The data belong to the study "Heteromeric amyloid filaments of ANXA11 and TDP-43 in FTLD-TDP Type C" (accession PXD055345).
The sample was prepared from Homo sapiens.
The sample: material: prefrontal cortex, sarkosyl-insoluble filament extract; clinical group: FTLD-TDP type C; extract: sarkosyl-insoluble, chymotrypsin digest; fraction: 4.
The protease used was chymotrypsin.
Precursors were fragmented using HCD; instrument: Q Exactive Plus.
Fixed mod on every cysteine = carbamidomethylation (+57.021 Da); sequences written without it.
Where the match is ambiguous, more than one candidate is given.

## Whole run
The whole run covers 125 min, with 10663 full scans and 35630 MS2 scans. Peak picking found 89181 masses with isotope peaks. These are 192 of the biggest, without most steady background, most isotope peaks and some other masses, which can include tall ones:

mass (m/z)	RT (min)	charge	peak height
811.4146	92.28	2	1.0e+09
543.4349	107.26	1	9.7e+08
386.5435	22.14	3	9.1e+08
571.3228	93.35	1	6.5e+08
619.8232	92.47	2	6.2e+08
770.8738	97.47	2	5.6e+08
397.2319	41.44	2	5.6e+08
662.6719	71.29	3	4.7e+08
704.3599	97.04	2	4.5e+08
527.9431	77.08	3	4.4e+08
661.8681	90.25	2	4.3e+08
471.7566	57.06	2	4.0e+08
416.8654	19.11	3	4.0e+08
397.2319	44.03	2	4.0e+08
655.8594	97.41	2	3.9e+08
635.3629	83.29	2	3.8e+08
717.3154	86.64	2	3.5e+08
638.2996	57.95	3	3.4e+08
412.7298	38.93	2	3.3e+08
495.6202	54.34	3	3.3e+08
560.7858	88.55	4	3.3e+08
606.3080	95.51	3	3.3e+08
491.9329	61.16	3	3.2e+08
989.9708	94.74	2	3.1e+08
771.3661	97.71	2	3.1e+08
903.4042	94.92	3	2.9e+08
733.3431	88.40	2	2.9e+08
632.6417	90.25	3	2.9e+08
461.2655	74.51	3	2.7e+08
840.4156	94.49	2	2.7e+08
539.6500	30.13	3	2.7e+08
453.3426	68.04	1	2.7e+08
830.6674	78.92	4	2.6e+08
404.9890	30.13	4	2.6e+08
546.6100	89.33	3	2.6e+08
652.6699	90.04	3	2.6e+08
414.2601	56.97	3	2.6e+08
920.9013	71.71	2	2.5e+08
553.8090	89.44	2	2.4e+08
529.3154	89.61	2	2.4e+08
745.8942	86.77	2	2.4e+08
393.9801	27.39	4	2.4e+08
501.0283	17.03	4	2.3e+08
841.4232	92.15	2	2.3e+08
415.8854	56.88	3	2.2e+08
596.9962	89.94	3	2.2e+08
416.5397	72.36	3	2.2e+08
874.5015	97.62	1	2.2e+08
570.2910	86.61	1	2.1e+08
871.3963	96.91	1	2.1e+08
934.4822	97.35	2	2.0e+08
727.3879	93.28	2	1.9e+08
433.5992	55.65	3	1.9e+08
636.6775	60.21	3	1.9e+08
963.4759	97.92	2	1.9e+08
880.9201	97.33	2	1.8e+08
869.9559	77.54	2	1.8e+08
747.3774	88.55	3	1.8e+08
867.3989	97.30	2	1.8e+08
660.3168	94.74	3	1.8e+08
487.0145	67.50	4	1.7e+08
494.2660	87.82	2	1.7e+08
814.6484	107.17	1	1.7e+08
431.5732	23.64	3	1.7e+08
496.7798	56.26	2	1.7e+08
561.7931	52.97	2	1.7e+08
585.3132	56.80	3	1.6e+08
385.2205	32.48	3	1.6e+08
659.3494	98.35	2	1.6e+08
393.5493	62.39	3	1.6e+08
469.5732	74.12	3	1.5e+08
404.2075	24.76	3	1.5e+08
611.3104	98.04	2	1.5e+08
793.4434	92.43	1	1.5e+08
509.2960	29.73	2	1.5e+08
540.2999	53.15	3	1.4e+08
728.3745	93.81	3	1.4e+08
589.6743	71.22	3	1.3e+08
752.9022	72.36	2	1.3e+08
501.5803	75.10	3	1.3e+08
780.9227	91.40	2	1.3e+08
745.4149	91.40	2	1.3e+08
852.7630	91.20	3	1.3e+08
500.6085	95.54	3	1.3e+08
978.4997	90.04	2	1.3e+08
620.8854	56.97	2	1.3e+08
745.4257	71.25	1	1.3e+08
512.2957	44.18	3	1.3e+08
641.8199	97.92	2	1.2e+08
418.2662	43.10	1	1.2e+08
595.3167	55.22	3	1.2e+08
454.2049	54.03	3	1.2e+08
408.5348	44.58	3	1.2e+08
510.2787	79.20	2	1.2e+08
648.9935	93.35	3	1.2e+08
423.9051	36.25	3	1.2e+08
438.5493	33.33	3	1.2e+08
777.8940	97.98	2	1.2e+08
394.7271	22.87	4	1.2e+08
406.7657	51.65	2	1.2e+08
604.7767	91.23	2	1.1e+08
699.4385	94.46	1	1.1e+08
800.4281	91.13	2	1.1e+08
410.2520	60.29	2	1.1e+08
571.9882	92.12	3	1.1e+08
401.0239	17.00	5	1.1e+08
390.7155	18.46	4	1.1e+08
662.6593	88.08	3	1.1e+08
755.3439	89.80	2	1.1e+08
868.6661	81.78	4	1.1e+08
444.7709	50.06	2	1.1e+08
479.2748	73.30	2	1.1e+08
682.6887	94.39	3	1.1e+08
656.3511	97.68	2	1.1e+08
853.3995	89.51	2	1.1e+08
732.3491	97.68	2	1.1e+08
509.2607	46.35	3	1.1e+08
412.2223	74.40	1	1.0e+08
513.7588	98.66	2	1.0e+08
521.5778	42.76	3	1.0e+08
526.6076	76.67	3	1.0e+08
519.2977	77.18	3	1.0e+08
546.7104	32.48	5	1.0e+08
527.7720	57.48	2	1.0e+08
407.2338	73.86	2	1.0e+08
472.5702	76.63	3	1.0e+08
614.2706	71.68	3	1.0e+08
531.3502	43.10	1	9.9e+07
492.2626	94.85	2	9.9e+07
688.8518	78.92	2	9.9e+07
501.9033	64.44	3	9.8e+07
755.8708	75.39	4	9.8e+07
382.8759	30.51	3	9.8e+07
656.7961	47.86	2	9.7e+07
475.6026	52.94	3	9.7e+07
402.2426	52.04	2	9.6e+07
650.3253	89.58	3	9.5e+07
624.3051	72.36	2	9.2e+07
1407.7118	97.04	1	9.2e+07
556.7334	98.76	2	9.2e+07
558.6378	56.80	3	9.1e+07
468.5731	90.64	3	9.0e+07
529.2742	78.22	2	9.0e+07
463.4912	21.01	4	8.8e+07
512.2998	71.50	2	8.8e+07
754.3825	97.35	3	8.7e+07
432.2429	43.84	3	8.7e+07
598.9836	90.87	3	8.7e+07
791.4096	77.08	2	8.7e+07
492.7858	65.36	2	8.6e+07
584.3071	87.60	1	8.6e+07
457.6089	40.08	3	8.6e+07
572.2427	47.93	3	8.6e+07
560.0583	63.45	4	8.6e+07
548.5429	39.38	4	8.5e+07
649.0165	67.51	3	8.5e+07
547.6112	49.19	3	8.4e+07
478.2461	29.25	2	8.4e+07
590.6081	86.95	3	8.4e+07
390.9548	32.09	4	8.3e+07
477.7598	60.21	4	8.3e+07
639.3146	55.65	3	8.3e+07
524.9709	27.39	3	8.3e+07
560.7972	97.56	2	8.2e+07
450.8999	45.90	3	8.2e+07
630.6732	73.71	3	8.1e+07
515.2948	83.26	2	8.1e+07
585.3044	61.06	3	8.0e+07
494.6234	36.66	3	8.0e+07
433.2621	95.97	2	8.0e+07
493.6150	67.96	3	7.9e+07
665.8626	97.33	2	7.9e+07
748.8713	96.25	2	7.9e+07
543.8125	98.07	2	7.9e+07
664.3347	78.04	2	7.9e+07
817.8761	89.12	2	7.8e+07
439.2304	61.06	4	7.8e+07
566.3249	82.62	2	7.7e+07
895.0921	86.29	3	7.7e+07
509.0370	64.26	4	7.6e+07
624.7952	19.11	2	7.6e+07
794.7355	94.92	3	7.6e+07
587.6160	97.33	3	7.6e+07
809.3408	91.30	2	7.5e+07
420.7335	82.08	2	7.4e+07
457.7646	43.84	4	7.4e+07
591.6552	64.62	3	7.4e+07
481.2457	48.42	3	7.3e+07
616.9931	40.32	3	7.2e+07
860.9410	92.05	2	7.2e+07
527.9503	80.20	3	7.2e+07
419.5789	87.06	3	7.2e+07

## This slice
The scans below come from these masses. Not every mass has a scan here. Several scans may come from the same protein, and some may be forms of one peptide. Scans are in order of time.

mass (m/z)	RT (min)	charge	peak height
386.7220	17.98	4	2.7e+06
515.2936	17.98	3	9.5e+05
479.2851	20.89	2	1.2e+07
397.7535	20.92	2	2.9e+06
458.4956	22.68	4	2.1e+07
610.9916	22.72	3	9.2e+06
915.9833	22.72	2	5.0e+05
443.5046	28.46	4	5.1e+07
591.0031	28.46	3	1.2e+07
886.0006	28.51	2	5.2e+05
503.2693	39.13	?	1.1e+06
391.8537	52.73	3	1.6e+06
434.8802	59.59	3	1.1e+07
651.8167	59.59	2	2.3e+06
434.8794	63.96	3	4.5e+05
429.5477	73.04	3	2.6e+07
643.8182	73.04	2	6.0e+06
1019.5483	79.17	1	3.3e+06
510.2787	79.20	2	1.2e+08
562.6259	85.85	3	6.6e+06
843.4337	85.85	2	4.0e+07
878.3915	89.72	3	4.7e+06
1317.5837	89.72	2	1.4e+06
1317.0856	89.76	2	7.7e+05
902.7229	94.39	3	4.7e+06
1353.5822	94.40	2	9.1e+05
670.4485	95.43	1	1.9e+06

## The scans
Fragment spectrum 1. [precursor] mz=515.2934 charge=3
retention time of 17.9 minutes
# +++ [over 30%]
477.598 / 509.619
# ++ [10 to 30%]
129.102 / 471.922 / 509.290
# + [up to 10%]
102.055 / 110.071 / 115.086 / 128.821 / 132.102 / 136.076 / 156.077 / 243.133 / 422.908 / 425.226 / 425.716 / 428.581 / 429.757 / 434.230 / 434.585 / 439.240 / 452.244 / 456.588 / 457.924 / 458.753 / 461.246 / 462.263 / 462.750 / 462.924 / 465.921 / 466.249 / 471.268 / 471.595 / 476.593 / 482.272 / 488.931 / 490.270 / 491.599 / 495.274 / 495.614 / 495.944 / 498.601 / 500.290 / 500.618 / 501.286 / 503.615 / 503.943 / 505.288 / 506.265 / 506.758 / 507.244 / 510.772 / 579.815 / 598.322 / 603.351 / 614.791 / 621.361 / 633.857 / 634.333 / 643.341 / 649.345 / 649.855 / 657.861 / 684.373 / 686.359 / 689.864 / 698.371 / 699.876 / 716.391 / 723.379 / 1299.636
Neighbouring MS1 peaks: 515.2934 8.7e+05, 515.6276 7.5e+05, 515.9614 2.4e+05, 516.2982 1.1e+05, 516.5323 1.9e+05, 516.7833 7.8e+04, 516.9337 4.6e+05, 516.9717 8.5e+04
Explained peaks: Imm-E = 102.055, y(1) = 132.102, y(2)-H2O = 243.133, y(7)²⁺ = 429.757, b(8)-H2O²⁺ = 462.263, b(8)-NH3²⁺ = 462.750, b(8)²⁺ = 471.268, parent-H2O³⁺ = 509.290, parent-NH3³⁺ = 509.619, y(10)²⁺ = 579.815, y(5) = 603.351, b(11)-NH3²⁺ = 633.857, y(11)²⁺ = 657.861, b(6) = 686.359, b(12)-NH3²⁺ = 698.371, y(12)-NH3²⁺ = 699.876
Matches:
1. KTREGNVRVSREL: fairly high

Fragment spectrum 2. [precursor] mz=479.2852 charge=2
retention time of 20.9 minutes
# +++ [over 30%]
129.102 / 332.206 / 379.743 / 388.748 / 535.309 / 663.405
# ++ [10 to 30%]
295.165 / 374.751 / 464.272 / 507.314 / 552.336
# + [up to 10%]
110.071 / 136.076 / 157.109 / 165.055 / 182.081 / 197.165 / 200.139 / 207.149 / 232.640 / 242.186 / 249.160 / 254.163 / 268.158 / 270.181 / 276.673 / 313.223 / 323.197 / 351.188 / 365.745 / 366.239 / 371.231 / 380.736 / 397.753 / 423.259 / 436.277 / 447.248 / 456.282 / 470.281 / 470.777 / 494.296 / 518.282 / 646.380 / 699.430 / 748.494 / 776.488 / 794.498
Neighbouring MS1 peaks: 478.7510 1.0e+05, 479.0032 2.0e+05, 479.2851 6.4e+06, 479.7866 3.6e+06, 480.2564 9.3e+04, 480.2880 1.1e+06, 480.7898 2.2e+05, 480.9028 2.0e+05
Explained peaks: Imm-H = 110.071, Imm-Y = 136.076, y(1) = 182.081, internal AK = 200.139, b(4)²⁺ = 232.640, internal KI = 242.186, b(5)²⁺ = 268.158, y(2) = 295.165, internal LAK = 313.223, a(3) = 323.197, b(6)²⁺ = 332.206, b(3) = 351.188, b(7)-H2O²⁺ = 379.743, b(7)²⁺ = 388.748, y(3) = 423.259, a(4) = 436.277, b(4)-NH3 = 447.248, b(4) = 464.272, parent-H2O²⁺ = 470.281, y(4) = 494.296, a(5) = 507.314, b(5)-NH3 = 518.282, b(5) = 535.309, b(6)-NH3 = 646.380, b(6) = 663.405, a(7) = 748.494, b(7) = 776.488
Matches:
1. RGHLAKIY: high

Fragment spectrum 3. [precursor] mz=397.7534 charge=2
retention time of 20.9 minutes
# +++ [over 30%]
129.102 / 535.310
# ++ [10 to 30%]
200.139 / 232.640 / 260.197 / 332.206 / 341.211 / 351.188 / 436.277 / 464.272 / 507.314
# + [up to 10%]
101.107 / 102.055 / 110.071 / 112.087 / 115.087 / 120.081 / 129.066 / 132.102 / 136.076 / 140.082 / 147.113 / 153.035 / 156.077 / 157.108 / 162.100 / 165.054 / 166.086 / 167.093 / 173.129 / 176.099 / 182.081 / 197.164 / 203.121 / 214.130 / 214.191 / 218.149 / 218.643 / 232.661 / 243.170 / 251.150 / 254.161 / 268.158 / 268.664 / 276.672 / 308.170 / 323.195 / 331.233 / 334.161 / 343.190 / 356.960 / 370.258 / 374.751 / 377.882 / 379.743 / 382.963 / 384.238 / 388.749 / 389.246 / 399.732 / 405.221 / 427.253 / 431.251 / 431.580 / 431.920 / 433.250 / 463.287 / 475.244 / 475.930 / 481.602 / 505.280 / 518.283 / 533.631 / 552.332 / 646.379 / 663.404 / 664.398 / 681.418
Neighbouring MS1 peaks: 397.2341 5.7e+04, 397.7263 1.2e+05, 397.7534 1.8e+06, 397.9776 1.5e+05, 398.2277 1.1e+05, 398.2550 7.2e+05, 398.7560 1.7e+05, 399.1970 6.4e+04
Against scan 2, this peptide measures about 163.06 Da lighter. The two peak together, so the shorter may have broken off the longer in the ion source. Shared peaks include that scan's b(3), b(4), b(4)²⁺, b(5), b(5)²⁺, b(6) and b(6)²⁺. Shifted by that mass: scan 2's y(2) to 132.102 (y(1) here), y(3) to 260.197 (y(2) here), y(4) to 331.233 (y(3) here).
Explained peaks: Imm-K = 101.107, Imm-H = 110.071, Imm-R-NH3 = 112.087, y(1) = 132.102, internal AK = 200.139, b(2) = 214.130, b(4)²⁺ = 232.640, y(2)-NH3 = 243.170, internal HL = 251.150, y(2) = 260.197, b(5)²⁺ = 268.158, internal GHL = 308.170, a(3) = 323.195, y(3) = 331.233, b(6)²⁺ = 332.206, b(3)-NH3 = 334.161, b(3) = 351.188, parent-H2O²⁺ = 388.749, a(4) = 436.277, b(4) = 464.272, a(5) = 507.314, b(5)-NH3 = 518.283, b(5) = 535.310, b(6)-NH3 = 646.379, b(6) = 663.404
Matches:
1. RGHLAKI: high

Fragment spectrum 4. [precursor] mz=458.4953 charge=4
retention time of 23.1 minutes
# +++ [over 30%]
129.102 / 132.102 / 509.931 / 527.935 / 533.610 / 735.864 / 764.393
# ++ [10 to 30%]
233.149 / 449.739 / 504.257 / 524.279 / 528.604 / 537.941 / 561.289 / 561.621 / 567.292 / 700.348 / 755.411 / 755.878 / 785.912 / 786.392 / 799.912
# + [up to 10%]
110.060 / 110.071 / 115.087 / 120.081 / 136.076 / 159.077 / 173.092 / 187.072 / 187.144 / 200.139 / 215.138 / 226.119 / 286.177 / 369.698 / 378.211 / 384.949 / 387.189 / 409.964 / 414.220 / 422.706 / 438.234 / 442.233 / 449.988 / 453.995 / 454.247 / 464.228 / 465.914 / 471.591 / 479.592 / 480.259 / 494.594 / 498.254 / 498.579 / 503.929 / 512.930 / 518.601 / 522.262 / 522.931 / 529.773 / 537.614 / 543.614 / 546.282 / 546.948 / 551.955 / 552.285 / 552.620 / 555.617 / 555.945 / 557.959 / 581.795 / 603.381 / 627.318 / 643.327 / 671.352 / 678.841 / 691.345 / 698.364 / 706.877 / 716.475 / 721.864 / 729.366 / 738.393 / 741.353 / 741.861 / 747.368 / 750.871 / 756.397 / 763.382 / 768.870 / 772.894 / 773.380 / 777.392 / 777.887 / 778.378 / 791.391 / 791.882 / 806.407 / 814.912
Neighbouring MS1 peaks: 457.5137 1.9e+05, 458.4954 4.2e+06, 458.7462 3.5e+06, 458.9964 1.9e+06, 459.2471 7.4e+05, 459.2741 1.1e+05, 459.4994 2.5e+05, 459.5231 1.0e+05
Explained peaks: y(1) = 132.102, internal DA-CO = 159.077, internal AT = 173.092, internal DA = 187.072, internal KA = 200.139, y(2)-H2O = 215.138, b(2)-NH3 = 226.119, y(2) = 233.149, y(3)-H2O = 286.177, b(6)-NH3²⁺ = 369.698, b(6)²⁺ = 378.211, parent-H2O⁴⁺ = 453.995, parent-H2O⁴⁺ iso1 = 454.247, b(12)³⁺ = 471.591, b(13)³⁺ = 509.931, y(10)-H2O²⁺ = 529.773, b(14)³⁺ = 533.610, b(15)³⁺ = 567.292, b(12)-NH3²⁺ = 698.364, b(12)²⁺ = 706.877, b(6)-NH3 = 738.393, b(6) = 755.411, b(13)-NH3²⁺ = 755.878, b(13)²⁺ = 764.393, y(14)-H2O²⁺ = 785.912, b(14)-NH3²⁺ = 791.391, b(14)²⁺ = 799.912
Matches:
1. KNQIRDARKACADATL: fairly high

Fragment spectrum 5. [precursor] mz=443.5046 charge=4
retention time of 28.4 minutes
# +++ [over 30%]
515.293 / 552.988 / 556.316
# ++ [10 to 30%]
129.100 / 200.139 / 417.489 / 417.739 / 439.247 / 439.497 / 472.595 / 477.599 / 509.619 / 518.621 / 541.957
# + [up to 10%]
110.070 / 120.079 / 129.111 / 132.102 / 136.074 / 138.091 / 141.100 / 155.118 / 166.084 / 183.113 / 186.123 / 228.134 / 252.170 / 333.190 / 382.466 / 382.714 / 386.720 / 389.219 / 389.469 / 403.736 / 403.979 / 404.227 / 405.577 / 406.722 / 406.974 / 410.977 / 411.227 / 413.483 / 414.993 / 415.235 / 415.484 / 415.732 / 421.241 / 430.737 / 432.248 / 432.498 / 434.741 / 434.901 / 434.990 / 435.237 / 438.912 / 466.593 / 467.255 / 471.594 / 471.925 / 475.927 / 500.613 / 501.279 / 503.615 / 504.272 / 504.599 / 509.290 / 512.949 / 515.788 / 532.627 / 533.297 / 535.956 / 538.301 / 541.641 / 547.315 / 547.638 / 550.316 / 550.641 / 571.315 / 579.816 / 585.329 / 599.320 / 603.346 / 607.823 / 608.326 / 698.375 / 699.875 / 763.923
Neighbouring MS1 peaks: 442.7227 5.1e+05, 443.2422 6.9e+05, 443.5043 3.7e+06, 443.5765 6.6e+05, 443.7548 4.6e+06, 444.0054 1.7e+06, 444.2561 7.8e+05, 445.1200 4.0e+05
Compared with scan 1, the neutral mass is about 227.13 Da heavier. Shared peaks include scan 1's y(1), y(5) and y(10)²⁺.
Explained peaks: y(1) = 132.102, a(2) = 200.139, b(2) = 228.134, y(13)⁴⁺ = 386.720, y(14)⁴⁺ = 414.993, y(11)³⁺ = 438.912, parent-NH3⁴⁺ = 439.247, parent-NH3⁴⁺ iso1 = 439.497, y(12)³⁺ = 472.595, y(4) = 504.272, y(9)²⁺ = 515.293, y(14)³⁺ = 552.988, y(10)²⁺ = 579.816, y(5)-H2O = 585.329, y(5) = 603.346, y(12)-NH3²⁺ = 699.875, y(13)-NH3²⁺ = 763.923
Matches:
1. NLKTREGNVRVSREL: fairly high

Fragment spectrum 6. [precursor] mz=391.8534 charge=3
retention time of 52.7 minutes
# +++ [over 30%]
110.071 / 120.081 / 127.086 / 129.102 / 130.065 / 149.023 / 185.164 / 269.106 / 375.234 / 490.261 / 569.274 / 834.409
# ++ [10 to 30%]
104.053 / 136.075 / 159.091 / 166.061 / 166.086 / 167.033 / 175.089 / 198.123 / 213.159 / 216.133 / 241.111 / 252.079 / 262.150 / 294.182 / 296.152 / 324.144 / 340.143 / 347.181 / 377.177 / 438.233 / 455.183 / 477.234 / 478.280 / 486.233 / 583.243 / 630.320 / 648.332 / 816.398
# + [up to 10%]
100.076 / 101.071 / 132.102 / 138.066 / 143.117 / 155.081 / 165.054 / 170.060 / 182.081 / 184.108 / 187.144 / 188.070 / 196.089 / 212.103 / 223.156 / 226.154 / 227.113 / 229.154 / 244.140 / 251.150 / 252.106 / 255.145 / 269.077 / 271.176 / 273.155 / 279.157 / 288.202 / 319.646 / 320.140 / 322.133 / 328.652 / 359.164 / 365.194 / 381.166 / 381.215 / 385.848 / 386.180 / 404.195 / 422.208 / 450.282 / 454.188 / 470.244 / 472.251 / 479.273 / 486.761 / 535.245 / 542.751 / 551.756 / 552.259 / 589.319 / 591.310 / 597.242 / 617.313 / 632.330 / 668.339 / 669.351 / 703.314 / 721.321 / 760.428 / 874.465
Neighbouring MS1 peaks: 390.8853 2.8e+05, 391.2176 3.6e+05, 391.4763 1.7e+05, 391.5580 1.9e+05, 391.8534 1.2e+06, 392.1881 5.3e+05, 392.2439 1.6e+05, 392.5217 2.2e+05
Explained peaks: Imm-M = 104.053, Imm-H = 110.071, y(1) = 132.102, Imm-W = 159.091, a(2) = 175.089, y(2)-NH3 = 271.176, y(2) = 288.202, b(3)-H2O = 322.133, b(3) = 340.143, internal DSR = 359.164, y(3) = 375.234, internal HWG = 381.166, parent-H2O³⁺ = 385.848, parent-NH3³⁺ = 386.180, internal MHW = 455.183, y(4)-H2O = 472.251, y(8)-H2O²⁺ = 477.234, y(8)²⁺ = 486.233, y(4) = 490.261, y(9)-H2O²⁺ = 542.751, y(9)²⁺ = 551.756, y(9)²⁺ iso1 = 552.259, b(5) = 583.243, y(5) = 591.310, y(6)-H2O = 630.320, y(6) = 648.332, y(7)-H2O = 816.398, y(7) = 834.409
Matches:
1. AMHWGTDSRL: high

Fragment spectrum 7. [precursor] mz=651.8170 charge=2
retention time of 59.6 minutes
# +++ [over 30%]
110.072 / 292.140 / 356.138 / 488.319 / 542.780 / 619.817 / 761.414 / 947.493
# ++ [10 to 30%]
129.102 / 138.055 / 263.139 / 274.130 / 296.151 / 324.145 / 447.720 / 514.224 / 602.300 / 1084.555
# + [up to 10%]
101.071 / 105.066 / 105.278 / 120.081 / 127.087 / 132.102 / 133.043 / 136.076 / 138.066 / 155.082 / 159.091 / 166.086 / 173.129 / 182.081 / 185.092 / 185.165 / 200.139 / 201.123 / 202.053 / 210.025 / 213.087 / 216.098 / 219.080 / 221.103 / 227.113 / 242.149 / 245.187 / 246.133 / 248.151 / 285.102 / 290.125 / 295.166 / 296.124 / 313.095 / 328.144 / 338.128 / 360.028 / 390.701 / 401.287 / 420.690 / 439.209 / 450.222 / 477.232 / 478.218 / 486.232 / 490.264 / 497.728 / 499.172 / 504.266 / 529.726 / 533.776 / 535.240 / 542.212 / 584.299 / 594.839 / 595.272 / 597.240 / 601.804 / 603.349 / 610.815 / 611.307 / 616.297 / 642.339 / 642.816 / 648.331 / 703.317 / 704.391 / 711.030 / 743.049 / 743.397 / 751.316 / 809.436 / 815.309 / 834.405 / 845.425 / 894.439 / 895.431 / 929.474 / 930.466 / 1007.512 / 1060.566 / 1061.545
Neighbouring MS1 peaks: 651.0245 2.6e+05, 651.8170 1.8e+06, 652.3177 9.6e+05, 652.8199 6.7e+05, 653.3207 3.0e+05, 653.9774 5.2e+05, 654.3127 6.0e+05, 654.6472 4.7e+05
Explained peaks: Imm-H = 110.072, y(1) = 132.102, b(2)-CH4SO = 155.082, Imm-W = 159.091, b(2) = 219.080, y(2) = 245.187, internal M(ox)H = 285.102, b(3)-CH4SO = 292.140, internal HW-CO = 296.151, internal HW = 324.145, a(3) = 328.144, b(3)-H2O = 338.128, b(3) = 356.138, y(3) = 401.287, b(4)-CH4SO = 478.218, y(4) = 488.319, a(4) = 514.224, b(9)²⁺ = 529.726, y(9)-H2O²⁺ = 533.776, b(5)-CH4SO = 535.240, b(4) = 542.212, y(9)²⁺ = 542.780, y(10)-CH4SO²⁺ = 584.299, y(5) = 603.349, y(10)²⁺ = 616.297, parent-CH4SO²⁺ = 619.817, parent-H2O²⁺ = 642.816, y(6) = 704.391, y(7)-H2O = 743.397, b(7)-CH4SO = 751.316, y(7) = 761.414, b(7) = 815.309, y(8)-H2O = 929.474, y(8)-NH3 = 930.466, y(8) = 947.493, y(9) = 1084.555
Matches:
1. AM(ox)HWGTDSRLL: high

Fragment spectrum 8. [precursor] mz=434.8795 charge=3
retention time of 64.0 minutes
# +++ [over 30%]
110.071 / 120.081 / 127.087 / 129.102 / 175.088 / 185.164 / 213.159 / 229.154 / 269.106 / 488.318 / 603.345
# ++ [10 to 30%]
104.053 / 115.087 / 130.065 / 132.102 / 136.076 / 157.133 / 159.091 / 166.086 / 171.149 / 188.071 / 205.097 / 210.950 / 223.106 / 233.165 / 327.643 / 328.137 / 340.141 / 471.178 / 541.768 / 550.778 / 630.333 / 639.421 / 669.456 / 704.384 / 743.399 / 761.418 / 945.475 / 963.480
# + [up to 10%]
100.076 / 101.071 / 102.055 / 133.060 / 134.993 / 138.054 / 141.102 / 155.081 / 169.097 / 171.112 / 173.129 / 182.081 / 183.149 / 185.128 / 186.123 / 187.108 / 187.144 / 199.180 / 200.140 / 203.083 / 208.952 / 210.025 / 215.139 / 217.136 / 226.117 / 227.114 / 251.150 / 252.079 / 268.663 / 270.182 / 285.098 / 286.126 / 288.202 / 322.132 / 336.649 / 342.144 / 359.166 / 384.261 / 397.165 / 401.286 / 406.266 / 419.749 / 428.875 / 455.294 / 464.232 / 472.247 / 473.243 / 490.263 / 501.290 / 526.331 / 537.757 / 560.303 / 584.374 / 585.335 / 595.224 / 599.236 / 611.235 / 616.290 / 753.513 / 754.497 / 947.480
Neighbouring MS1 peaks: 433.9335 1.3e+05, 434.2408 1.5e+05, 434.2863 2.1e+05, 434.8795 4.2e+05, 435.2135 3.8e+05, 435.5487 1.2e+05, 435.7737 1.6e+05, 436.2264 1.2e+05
Same neutral mass as scan 7, in a different charge state, but 4 min later. A modification may sit on another residue here, which would move the fragments between the two sites. Recurring here: scan 7's y(1), y(3), y(4), y(5), y(6), y(7) and y(10)²⁺.
Explained peaks: Imm-M = 104.053, Imm-H = 110.071, y(1) = 132.102, Imm-W = 159.091, a(2) = 175.088, b(2) = 203.083, b(3)-H2O = 322.132, b(3) = 340.141, internal DSR = 359.166, y(3)-NH3 = 384.261, y(3) = 401.286, parent-H2O³⁺ = 428.875, internal MHW(ox) = 471.178, internal DSRL = 472.247, y(8)-H2O²⁺ = 473.243, y(4) = 488.318, y(9)-H2O²⁺ = 541.768, y(9)²⁺ = 550.778, y(5)-H2O = 585.335, b(5) = 599.236, y(5) = 603.345, y(10)²⁺ = 616.290, y(6) = 704.384, y(7)-H2O = 743.399, y(7) = 761.418, y(8)-H2O = 945.475, y(8) = 963.480
Matches:
1. AMHW(ox)GTDSRLL: high

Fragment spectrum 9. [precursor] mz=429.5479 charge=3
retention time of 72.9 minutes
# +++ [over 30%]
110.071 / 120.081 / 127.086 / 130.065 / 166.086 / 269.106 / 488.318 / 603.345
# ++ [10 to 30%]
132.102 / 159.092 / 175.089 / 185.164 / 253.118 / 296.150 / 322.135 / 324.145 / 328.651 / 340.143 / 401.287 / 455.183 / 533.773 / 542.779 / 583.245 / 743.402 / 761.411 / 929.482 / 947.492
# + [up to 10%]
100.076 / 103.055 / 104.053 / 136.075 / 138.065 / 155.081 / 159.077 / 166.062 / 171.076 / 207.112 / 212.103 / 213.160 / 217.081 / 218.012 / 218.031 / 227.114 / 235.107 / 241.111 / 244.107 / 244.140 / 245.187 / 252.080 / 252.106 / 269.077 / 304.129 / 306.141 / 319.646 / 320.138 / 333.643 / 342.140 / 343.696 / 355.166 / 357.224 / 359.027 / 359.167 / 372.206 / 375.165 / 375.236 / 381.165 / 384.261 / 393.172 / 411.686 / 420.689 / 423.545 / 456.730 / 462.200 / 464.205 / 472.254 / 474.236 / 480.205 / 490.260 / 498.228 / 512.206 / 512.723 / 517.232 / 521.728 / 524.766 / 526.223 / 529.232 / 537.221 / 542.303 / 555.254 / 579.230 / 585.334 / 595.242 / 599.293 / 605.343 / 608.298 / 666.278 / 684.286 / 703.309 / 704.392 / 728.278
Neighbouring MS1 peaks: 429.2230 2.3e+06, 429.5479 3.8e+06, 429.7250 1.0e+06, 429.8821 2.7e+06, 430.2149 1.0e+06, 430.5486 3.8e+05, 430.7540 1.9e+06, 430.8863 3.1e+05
Against scan 8, the neutral mass is about 15.99 Da lighter. Recurring here: that scan's b(3), y(1), y(3), y(4), y(5), y(6) and y(7). Shifted by that mass, divided by the ion's charge: scan 8's b(5) to 583.245, y(8) to 947.492, y(9)²⁺ to 542.779, y(10)²⁺ to 608.298.
Explained peaks: Imm-M = 104.053, Imm-H = 110.071, y(1) = 132.102, internal GT = 159.077, Imm-W = 159.092, a(2) = 175.089, internal TD = 217.081, internal MH-CO = 241.111, internal WG = 244.107, internal SR = 244.140, y(2) = 245.187, internal MH = 269.106, internal HW-CO = 296.150, b(3)-H2O = 322.135, internal HW = 324.145, b(6)-H2O²⁺ = 333.643, b(3) = 340.143, y(6)-H2O²⁺ = 343.696, internal SRL = 357.224, internal DSR = 359.167, y(7)-H2O²⁺ = 372.206, internal HWG = 381.165, y(3)-NH3 = 384.261, y(3) = 401.287, parent-H2O³⁺ = 423.545, internal MHW = 455.183, internal DSRL = 472.254, y(4) = 488.318, a(4) = 498.228, internal MHWG = 512.206, b(9)-H2O²⁺ = 512.723, b(9)²⁺ = 521.728, b(4) = 526.223, y(9)-H2O²⁺ = 533.773, y(9)²⁺ = 542.779, b(5) = 583.245, y(5)-H2O = 585.334, y(10)-H2O²⁺ = 599.293, y(5) = 603.345, y(10)²⁺ = 608.298, b(6)-H2O = 666.278, b(6) = 684.286, y(6) = 704.392, y(7)-H2O = 743.402, y(7) = 761.411, y(8)-H2O = 929.482, y(8) = 947.492
Matches:
1. AMHWGTDSRLL: high

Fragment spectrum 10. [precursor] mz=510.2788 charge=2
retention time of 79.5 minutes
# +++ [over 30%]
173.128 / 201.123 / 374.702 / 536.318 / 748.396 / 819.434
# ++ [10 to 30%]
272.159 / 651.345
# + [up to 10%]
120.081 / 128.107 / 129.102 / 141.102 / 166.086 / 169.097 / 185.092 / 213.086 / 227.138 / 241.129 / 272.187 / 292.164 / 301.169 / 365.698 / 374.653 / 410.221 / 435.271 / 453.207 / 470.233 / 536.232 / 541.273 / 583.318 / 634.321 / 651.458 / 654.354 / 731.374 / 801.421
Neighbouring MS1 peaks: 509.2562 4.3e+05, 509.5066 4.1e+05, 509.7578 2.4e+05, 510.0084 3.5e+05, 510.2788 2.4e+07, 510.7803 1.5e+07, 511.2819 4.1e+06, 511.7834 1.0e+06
Explained peaks: Imm-F = 120.081, internal AP-CO = 141.102, y(1) = 166.086, internal AP = 169.097, a(2) = 173.128, internal PD-CO = 185.092, b(2) = 201.123, internal PD = 213.086, b(3) = 272.159, y(6)-H2O²⁺ = 365.698, y(6)²⁺ = 374.702, y(7)²⁺ = 410.221, y(3) = 435.271, internal PDTR = 470.233, y(4) = 536.318, internal PDTRL = 583.318, y(5)-NH3 = 634.321, y(5) = 651.345, y(6)-NH3 = 731.374, y(6) = 748.396, y(7)-H2O = 801.421, y(7) = 819.434
Matches:
1. SLAPDTRLF: high

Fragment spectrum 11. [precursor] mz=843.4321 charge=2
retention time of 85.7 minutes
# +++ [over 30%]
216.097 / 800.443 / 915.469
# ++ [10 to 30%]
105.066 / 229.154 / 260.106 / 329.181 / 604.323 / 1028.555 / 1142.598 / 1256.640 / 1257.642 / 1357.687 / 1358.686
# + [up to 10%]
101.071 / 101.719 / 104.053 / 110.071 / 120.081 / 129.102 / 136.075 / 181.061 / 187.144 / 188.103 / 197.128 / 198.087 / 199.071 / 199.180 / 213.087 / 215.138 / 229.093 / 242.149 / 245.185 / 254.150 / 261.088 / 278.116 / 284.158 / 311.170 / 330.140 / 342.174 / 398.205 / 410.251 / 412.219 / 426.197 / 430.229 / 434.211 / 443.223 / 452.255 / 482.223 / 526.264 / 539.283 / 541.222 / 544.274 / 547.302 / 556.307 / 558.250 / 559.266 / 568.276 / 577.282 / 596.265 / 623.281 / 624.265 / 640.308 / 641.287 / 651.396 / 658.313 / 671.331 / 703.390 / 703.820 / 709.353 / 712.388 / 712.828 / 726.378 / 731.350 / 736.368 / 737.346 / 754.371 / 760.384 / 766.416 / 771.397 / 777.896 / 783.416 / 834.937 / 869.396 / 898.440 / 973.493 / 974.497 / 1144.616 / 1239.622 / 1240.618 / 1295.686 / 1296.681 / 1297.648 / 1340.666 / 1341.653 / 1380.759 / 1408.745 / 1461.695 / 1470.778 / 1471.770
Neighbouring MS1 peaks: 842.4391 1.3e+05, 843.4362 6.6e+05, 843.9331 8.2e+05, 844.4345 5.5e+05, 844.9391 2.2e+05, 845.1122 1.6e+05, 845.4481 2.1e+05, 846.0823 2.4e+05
Explained peaks: Imm-Q = 101.071, Imm-M = 104.053, internal IT-CO = 187.144, a(2) = 188.103, internal PV = 197.128, b(2)-H2O = 198.087, b(2)-NH3 = 199.071, internal DP = 213.087, internal IT = 215.138, b(2) = 216.097, internal NN = 229.093, internal QI = 242.149, internal PVG = 254.150, y(2)-H2O = 260.106, y(2)-NH3 = 261.088, y(2) = 278.116, b(3)-H2O = 311.170, b(3) = 329.181, internal TNN = 330.140, internal NNI = 342.174, internal PVGR = 410.251, b(4)-H2O = 412.219, b(4) = 430.229, internal ITNN = 443.223, b(5)-H2O = 526.264, b(5) = 544.274, y(4) = 547.302, y(5) = 604.323, b(6)-H2O = 640.308, b(6)-NH3 = 641.287, internal PVGRIQ = 651.396, b(6) = 658.313, y(6) = 703.390, b(7)-NH3 = 754.371, b(7) = 771.397, y(7)-NH3 = 783.416, y(7) = 800.443, b(8)-NH3 = 869.396, y(8)-NH3 = 898.440, y(8) = 915.469, y(9) = 1028.555, y(10) = 1142.598, y(11)-NH3 = 1239.622, y(11)-NH3 iso1 = 1240.618, y(11) = 1256.640, y(11) iso1 = 1257.642, y(12)-NH3 = 1340.666, y(12) = 1357.687, y(12) iso1 = 1358.686, a(13) = 1380.759, b(13) = 1408.745, y(13) = 1470.778, y(13) iso1 = 1471.770
Matches:
1. SQITNNIDPVGRIQM: high

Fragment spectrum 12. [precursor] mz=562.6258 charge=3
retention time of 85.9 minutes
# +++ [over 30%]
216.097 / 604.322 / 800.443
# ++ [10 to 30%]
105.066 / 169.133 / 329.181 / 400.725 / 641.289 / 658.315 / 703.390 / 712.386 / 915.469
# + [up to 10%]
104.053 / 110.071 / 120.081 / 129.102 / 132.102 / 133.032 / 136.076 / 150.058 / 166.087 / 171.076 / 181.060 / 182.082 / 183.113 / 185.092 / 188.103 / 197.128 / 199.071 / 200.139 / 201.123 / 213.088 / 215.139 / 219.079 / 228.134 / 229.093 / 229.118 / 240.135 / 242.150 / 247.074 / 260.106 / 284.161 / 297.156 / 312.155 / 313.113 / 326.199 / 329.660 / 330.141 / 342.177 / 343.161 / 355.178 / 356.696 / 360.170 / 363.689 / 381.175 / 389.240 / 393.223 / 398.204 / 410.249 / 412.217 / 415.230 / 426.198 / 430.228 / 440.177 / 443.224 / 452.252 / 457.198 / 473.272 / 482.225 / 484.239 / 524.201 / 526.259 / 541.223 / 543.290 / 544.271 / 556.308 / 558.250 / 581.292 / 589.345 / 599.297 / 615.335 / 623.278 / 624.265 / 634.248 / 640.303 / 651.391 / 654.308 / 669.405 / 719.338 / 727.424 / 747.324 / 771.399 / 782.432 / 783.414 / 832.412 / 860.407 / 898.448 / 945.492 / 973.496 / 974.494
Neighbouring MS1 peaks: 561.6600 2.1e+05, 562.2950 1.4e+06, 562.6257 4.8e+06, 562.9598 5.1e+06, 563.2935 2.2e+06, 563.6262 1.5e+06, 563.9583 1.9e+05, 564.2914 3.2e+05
Same neutral mass as scan 11, in a different charge state and at about the same time. Recurring here: that scan's b(4), b(5), b(6), b(7), y(5), y(6), y(7) and y(8).
Explained peaks: Imm-M = 104.053, y(1) = 150.058, internal PV-CO = 169.133, internal DP-CO = 185.092, a(2) = 188.103, internal PV = 197.128, b(2)-NH3 = 199.071, internal NI-CO = 200.139, internal ID-CO = 201.123, internal DP = 213.088, internal IT = 215.139, b(2) = 216.097, internal NI = 228.134, internal NN = 229.093, internal ID = 229.118, internal QI = 242.150, y(2)-H2O = 260.106, b(3)-NH3 = 312.155, b(3) = 329.181, internal TNN = 330.141, internal NNI = 342.177, internal NID = 343.161, y(7)²⁺ = 400.725, internal PVGR = 410.249, b(4)-H2O = 412.217, b(4) = 430.228, internal ITNN = 443.224, b(5)-H2O = 526.259, b(5) = 544.271, y(5) = 604.322, b(6)-H2O = 640.303, b(6)-NH3 = 641.289, internal PVGRIQ = 651.391, b(6) = 658.315, y(6) = 703.390, b(7) = 771.399, y(7)-NH3 = 783.414, y(7) = 800.443, y(8)-NH3 = 898.448, y(8) = 915.469
Matches:
1. SQITNNIDPVGRIQM: high

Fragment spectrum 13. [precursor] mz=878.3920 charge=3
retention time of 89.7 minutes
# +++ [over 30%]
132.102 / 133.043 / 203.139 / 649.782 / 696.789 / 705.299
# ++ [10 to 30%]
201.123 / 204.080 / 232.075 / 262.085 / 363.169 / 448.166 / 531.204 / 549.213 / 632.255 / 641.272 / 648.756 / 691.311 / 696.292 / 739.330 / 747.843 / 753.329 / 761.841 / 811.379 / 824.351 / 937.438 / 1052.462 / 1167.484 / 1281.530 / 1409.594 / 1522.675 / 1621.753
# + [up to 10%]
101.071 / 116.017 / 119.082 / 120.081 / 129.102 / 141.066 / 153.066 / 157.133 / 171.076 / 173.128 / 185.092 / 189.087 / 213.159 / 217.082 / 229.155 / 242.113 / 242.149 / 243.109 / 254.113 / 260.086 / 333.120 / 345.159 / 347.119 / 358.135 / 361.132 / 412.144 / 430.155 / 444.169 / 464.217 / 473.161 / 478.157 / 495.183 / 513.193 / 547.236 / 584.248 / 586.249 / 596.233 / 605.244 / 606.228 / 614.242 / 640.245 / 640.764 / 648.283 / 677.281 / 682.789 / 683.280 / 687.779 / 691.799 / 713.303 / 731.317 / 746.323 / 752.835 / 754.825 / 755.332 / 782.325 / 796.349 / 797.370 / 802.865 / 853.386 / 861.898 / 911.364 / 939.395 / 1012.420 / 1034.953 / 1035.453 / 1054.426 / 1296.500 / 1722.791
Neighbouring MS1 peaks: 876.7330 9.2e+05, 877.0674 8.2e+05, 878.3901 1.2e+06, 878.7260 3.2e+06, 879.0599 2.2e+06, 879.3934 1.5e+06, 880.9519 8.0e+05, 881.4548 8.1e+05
Explained peaks: Imm-Q = 101.071, Imm-F = 120.081, y(1) = 132.102, Imm-C(cam) = 133.043, internal TS-H2O = 171.076, a(2) = 173.128, internal TS = 189.087, b(2) = 201.123, y(2) = 203.139, internal CA-CO = 204.080, internal IV = 213.159, internal DT = 217.082, internal CA = 232.075, internal QI = 242.149, internal NQ = 243.109, internal SGD = 260.086, internal TC = 262.085, internal TCA = 333.120, y(3)-H2O = 345.159, internal SSGD = 347.119, internal DNQ = 358.135, internal SGDT = 361.132, y(3) = 363.169, y(4) = 464.217, internal DDNQ = 473.161, internal DTTC = 478.157, b(9)²⁺ = 584.248, b(10)²⁺ = 641.272, b(5) = 677.281, b(11)-H2O²⁺ = 696.292, b(11)-NH3²⁺ = 696.789, b(11)²⁺ = 705.299, b(12)-H2O²⁺ = 752.835, b(12)-NH3²⁺ = 753.329, b(12)²⁺ = 761.841, b(13)-NH3²⁺ = 802.865, b(13)²⁺ = 811.379, b(6) = 824.351, b(14)-NH3²⁺ = 853.386, b(14)²⁺ = 861.898, b(7) = 937.438, y(10) = 1012.420, b(18)²⁺ = 1034.953, b(18)²⁺ iso1 = 1035.453, b(8) = 1052.462, b(9) = 1167.484, b(10) = 1281.530, b(11) = 1409.594, b(12) = 1522.675, b(13) = 1621.753, b(14) = 1722.791
Matches:
1. LSCCRFLDDNQIVTSSGDTTCAL: high

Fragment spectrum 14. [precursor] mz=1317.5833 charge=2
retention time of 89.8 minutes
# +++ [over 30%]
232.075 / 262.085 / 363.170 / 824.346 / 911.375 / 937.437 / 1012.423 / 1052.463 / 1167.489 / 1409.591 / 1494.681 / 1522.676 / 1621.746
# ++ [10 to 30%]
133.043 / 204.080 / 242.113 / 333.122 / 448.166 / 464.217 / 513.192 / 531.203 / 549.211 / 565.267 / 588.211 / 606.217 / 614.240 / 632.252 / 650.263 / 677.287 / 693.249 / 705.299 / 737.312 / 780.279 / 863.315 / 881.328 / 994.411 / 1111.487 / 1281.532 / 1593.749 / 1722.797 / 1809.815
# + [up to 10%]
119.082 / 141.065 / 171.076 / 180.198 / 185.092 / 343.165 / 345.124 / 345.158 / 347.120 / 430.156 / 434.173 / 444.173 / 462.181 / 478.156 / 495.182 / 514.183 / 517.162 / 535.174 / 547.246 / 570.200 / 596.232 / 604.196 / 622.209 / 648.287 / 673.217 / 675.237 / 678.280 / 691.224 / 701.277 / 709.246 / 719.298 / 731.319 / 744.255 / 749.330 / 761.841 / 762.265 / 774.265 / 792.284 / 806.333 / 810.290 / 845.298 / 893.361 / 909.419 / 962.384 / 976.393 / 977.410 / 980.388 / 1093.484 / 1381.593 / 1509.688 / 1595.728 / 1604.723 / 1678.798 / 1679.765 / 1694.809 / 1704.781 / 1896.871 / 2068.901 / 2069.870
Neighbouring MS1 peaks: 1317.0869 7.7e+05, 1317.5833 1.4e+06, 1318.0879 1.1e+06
Explained peaks: Imm-C(cam) = 133.043, internal CA-CO = 204.080, internal CA = 232.075, internal TC = 262.085, internal TCA = 333.122, y(3)-H2O = 345.158, internal SSGD = 347.120, y(3) = 363.170, internal TTCA = 434.173, y(4) = 464.217, internal DTTC = 478.156, y(5) = 565.267, b(5) = 677.287, b(11)²⁺ = 705.299, y(7)-H2O = 719.298, y(7) = 737.312, b(12)²⁺ = 761.841, b(6) = 824.346, y(9)-H2O = 893.361, y(9) = 911.375, b(7) = 937.437, y(10)-H2O = 994.411, y(10) = 1012.423, b(8) = 1052.463, y(11)-H2O = 1093.484, y(11) = 1111.487, b(9) = 1167.489, b(10) = 1281.532, a(11) = 1381.593, b(11) = 1409.591, a(12) = 1494.681, b(12) = 1522.676, a(13) = 1593.749, b(13)-NH3 = 1604.723, b(13) = 1621.746, b(14)-H2O = 1704.781, b(14) = 1722.797, b(15) = 1809.815, b(18) = 2068.901
Matches:
1. LSCCRFLDDNQIVTSSGDTTCAL at M+1: high

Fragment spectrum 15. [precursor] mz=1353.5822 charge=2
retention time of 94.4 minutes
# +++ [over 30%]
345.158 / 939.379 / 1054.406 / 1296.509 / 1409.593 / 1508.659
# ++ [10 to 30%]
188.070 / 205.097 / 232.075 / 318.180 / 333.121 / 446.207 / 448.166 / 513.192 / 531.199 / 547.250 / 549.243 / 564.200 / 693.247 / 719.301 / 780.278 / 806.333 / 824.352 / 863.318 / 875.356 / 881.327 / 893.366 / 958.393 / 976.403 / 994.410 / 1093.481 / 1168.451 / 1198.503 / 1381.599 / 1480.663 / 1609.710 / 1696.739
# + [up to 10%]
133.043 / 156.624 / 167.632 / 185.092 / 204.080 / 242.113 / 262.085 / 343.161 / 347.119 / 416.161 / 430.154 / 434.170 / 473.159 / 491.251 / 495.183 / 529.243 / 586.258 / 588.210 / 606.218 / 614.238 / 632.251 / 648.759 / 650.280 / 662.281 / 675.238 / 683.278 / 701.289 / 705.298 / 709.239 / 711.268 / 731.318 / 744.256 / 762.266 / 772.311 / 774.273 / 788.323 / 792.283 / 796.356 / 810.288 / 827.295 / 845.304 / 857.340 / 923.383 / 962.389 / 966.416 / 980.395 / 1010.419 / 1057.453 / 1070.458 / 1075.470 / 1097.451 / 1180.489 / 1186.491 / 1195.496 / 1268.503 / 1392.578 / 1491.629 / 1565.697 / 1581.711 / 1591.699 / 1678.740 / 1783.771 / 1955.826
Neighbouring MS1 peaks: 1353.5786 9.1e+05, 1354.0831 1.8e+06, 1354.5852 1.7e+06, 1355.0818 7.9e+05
Explained peaks: Imm-C(cam) = 133.043, internal CA-CO = 204.080, y(1) = 205.097, internal CA = 232.075, internal TC = 262.085, y(2) = 318.180, internal TCA = 333.121, internal CAL = 345.158, internal SSGD = 347.119, internal TTCA = 434.170, internal TCAL = 446.207, internal DDNQ = 473.159, y(4) = 549.243, b(4) = 564.200, a(5) = 683.278, b(11)²⁺ = 705.298, b(5) = 711.268, b(13)-H2O²⁺ = 796.356, b(6) = 824.352, y(8) = 923.383, b(7) = 939.379, y(9) = 1010.419, b(8) = 1054.406, b(19)-H2O²⁺ = 1070.458, y(10) = 1097.451, b(9) = 1168.451, y(11)-H2O = 1180.489, b(21)-NH3²⁺ = 1186.491, y(11) = 1198.503, b(10) = 1296.509, a(11) = 1381.599, b(11) = 1409.593, a(12) = 1480.663, b(12)-NH3 = 1491.629, b(12) = 1508.659, a(13) = 1581.711, b(13)-H2O = 1591.699, b(13) = 1609.710, b(14)-H2O = 1678.740, b(14) = 1696.739, b(15) = 1783.771, b(17) = 1955.826
Matches:
1. SCCRFLDDNQIVTSSGDTTCALW: high

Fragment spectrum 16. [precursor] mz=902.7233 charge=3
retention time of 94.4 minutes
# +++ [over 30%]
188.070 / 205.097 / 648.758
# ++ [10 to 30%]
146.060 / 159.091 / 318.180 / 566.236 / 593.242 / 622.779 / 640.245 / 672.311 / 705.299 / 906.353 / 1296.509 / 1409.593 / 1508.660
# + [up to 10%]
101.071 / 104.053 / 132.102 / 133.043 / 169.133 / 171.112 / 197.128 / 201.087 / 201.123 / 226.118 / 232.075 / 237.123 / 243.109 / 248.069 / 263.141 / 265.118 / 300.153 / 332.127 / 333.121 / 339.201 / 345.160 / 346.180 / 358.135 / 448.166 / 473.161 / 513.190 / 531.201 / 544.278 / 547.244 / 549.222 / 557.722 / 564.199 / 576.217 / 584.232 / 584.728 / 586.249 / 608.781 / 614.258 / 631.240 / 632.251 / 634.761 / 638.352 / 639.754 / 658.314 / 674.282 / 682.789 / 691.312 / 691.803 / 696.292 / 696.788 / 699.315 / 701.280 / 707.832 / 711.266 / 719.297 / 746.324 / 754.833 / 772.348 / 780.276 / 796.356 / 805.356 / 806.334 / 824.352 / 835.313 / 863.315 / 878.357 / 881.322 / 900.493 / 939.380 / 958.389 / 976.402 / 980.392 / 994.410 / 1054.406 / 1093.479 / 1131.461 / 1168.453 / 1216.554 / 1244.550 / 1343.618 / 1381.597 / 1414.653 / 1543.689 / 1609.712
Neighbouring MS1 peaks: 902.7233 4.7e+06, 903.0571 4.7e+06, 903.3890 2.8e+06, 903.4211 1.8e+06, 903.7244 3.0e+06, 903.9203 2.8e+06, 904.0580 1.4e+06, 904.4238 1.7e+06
Same neutral mass as scan 15, in a different charge state and at about the same time. Shared peaks include that scan's b(9), b(10), b(11), b(11)²⁺, b(12), b(13), y(1) and y(2).
Explained peaks: Imm-Q = 101.071, Imm-C(cam) = 133.043, Imm-W = 159.091, y(1) = 205.097, b(2) = 248.069, y(2) = 318.180, internal TCA = 333.121, internal CAL = 345.160, internal DNQ = 358.135, internal DDNQ = 473.161, b(4) = 564.199, b(9)-NH3²⁺ = 576.217, b(9)²⁺ = 584.728, b(10)-H2O²⁺ = 639.754, b(10)-NH3²⁺ = 640.245, b(10)²⁺ = 648.758, b(11)-H2O²⁺ = 696.292, b(11)-NH3²⁺ = 696.788, b(11)²⁺ = 705.299, b(5) = 711.266, b(12)-NH3²⁺ = 746.324, b(12)²⁺ = 754.833, b(13)-H2O²⁺ = 796.356, b(13)²⁺ = 805.356, b(6) = 824.352, b(7) = 939.380, b(8) = 1054.406, b(9) = 1168.453, b(10) = 1296.509, a(11) = 1381.597, b(11) = 1409.593, b(12) = 1508.660, b(13) = 1609.712
Matches:
1. SCCRFLDDNQIVTSSGDTTCALW: high

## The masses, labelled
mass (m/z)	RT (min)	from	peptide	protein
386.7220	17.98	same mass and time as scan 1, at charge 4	KTREGNVRVSREL	GNB1 (or a close relative)
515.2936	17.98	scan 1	KTREGNVRVSREL	GNB1 (or a close relative)
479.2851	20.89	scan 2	RGHLAKIY	GNB1 (or a close relative)
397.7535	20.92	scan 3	RGHLAKI	GNB1 (or a close relative)
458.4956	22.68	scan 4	KNQIRDARKACADATL	GNB1
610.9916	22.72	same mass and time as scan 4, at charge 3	KNQIRDARKACADATL	GNB1
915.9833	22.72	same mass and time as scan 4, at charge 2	KNQIRDARKACADATL	GNB1
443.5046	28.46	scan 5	NLKTREGNVRVSREL	GNB1 (or a close relative)
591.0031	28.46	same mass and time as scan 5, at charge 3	NLKTREGNVRVSREL	GNB1 (or a close relative)
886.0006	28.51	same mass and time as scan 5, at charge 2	NLKTREGNVRVSREL	GNB1 (or a close relative)
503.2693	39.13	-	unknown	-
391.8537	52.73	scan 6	AMHWGTDSRL	GNB1 (or a close relative)
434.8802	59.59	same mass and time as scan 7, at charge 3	AM(ox)HWGTDSRLL	GNB1 (or a close relative)
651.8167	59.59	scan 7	AM(ox)HWGTDSRLL	GNB1 (or a close relative)
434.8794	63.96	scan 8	AMHW(ox)GTDSRLL	GNB1 (or a close relative)
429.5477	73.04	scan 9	AMHWGTDSRLL	GNB1 (or a close relative)
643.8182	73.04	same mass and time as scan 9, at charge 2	AMHWGTDSRLL	GNB1 (or a close relative)
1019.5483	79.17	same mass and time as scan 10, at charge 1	SLAPDTRLF	GNB1
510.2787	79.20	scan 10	SLAPDTRLF	GNB1
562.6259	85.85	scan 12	SQITNNIDPVGRIQM	GNB1
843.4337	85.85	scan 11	SQITNNIDPVGRIQM	GNB1
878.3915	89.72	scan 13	LSCCRFLDDNQIVTSSGDTTCAL	GNB1
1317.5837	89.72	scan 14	LSCCRFLDDNQIVTSSGDTTCAL at M+1	GNB1
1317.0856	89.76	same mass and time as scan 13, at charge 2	LSCCRFLDDNQIVTSSGDTTCAL	GNB1
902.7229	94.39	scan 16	SCCRFLDDNQIVTSSGDTTCALW	GNB1
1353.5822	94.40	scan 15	SCCRFLDDNQIVTSSGDTTCALW	GNB1
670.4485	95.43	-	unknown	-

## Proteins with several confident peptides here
- Scans 1, 2, 3, 4, 5, 6, 7, 8, 9, 10, 11, 12, 13, 14, 15 and 16: 11 peptides of Guanine nucleotide-binding protein G(I)/G(S)/G(T) subunit beta-1 (GNB1, P62873). These scans cover residues 15-45, 52-70, 125-139, 146-169 and 191-199 of its 340 residues. 6 of the peptides could also come from a close relative.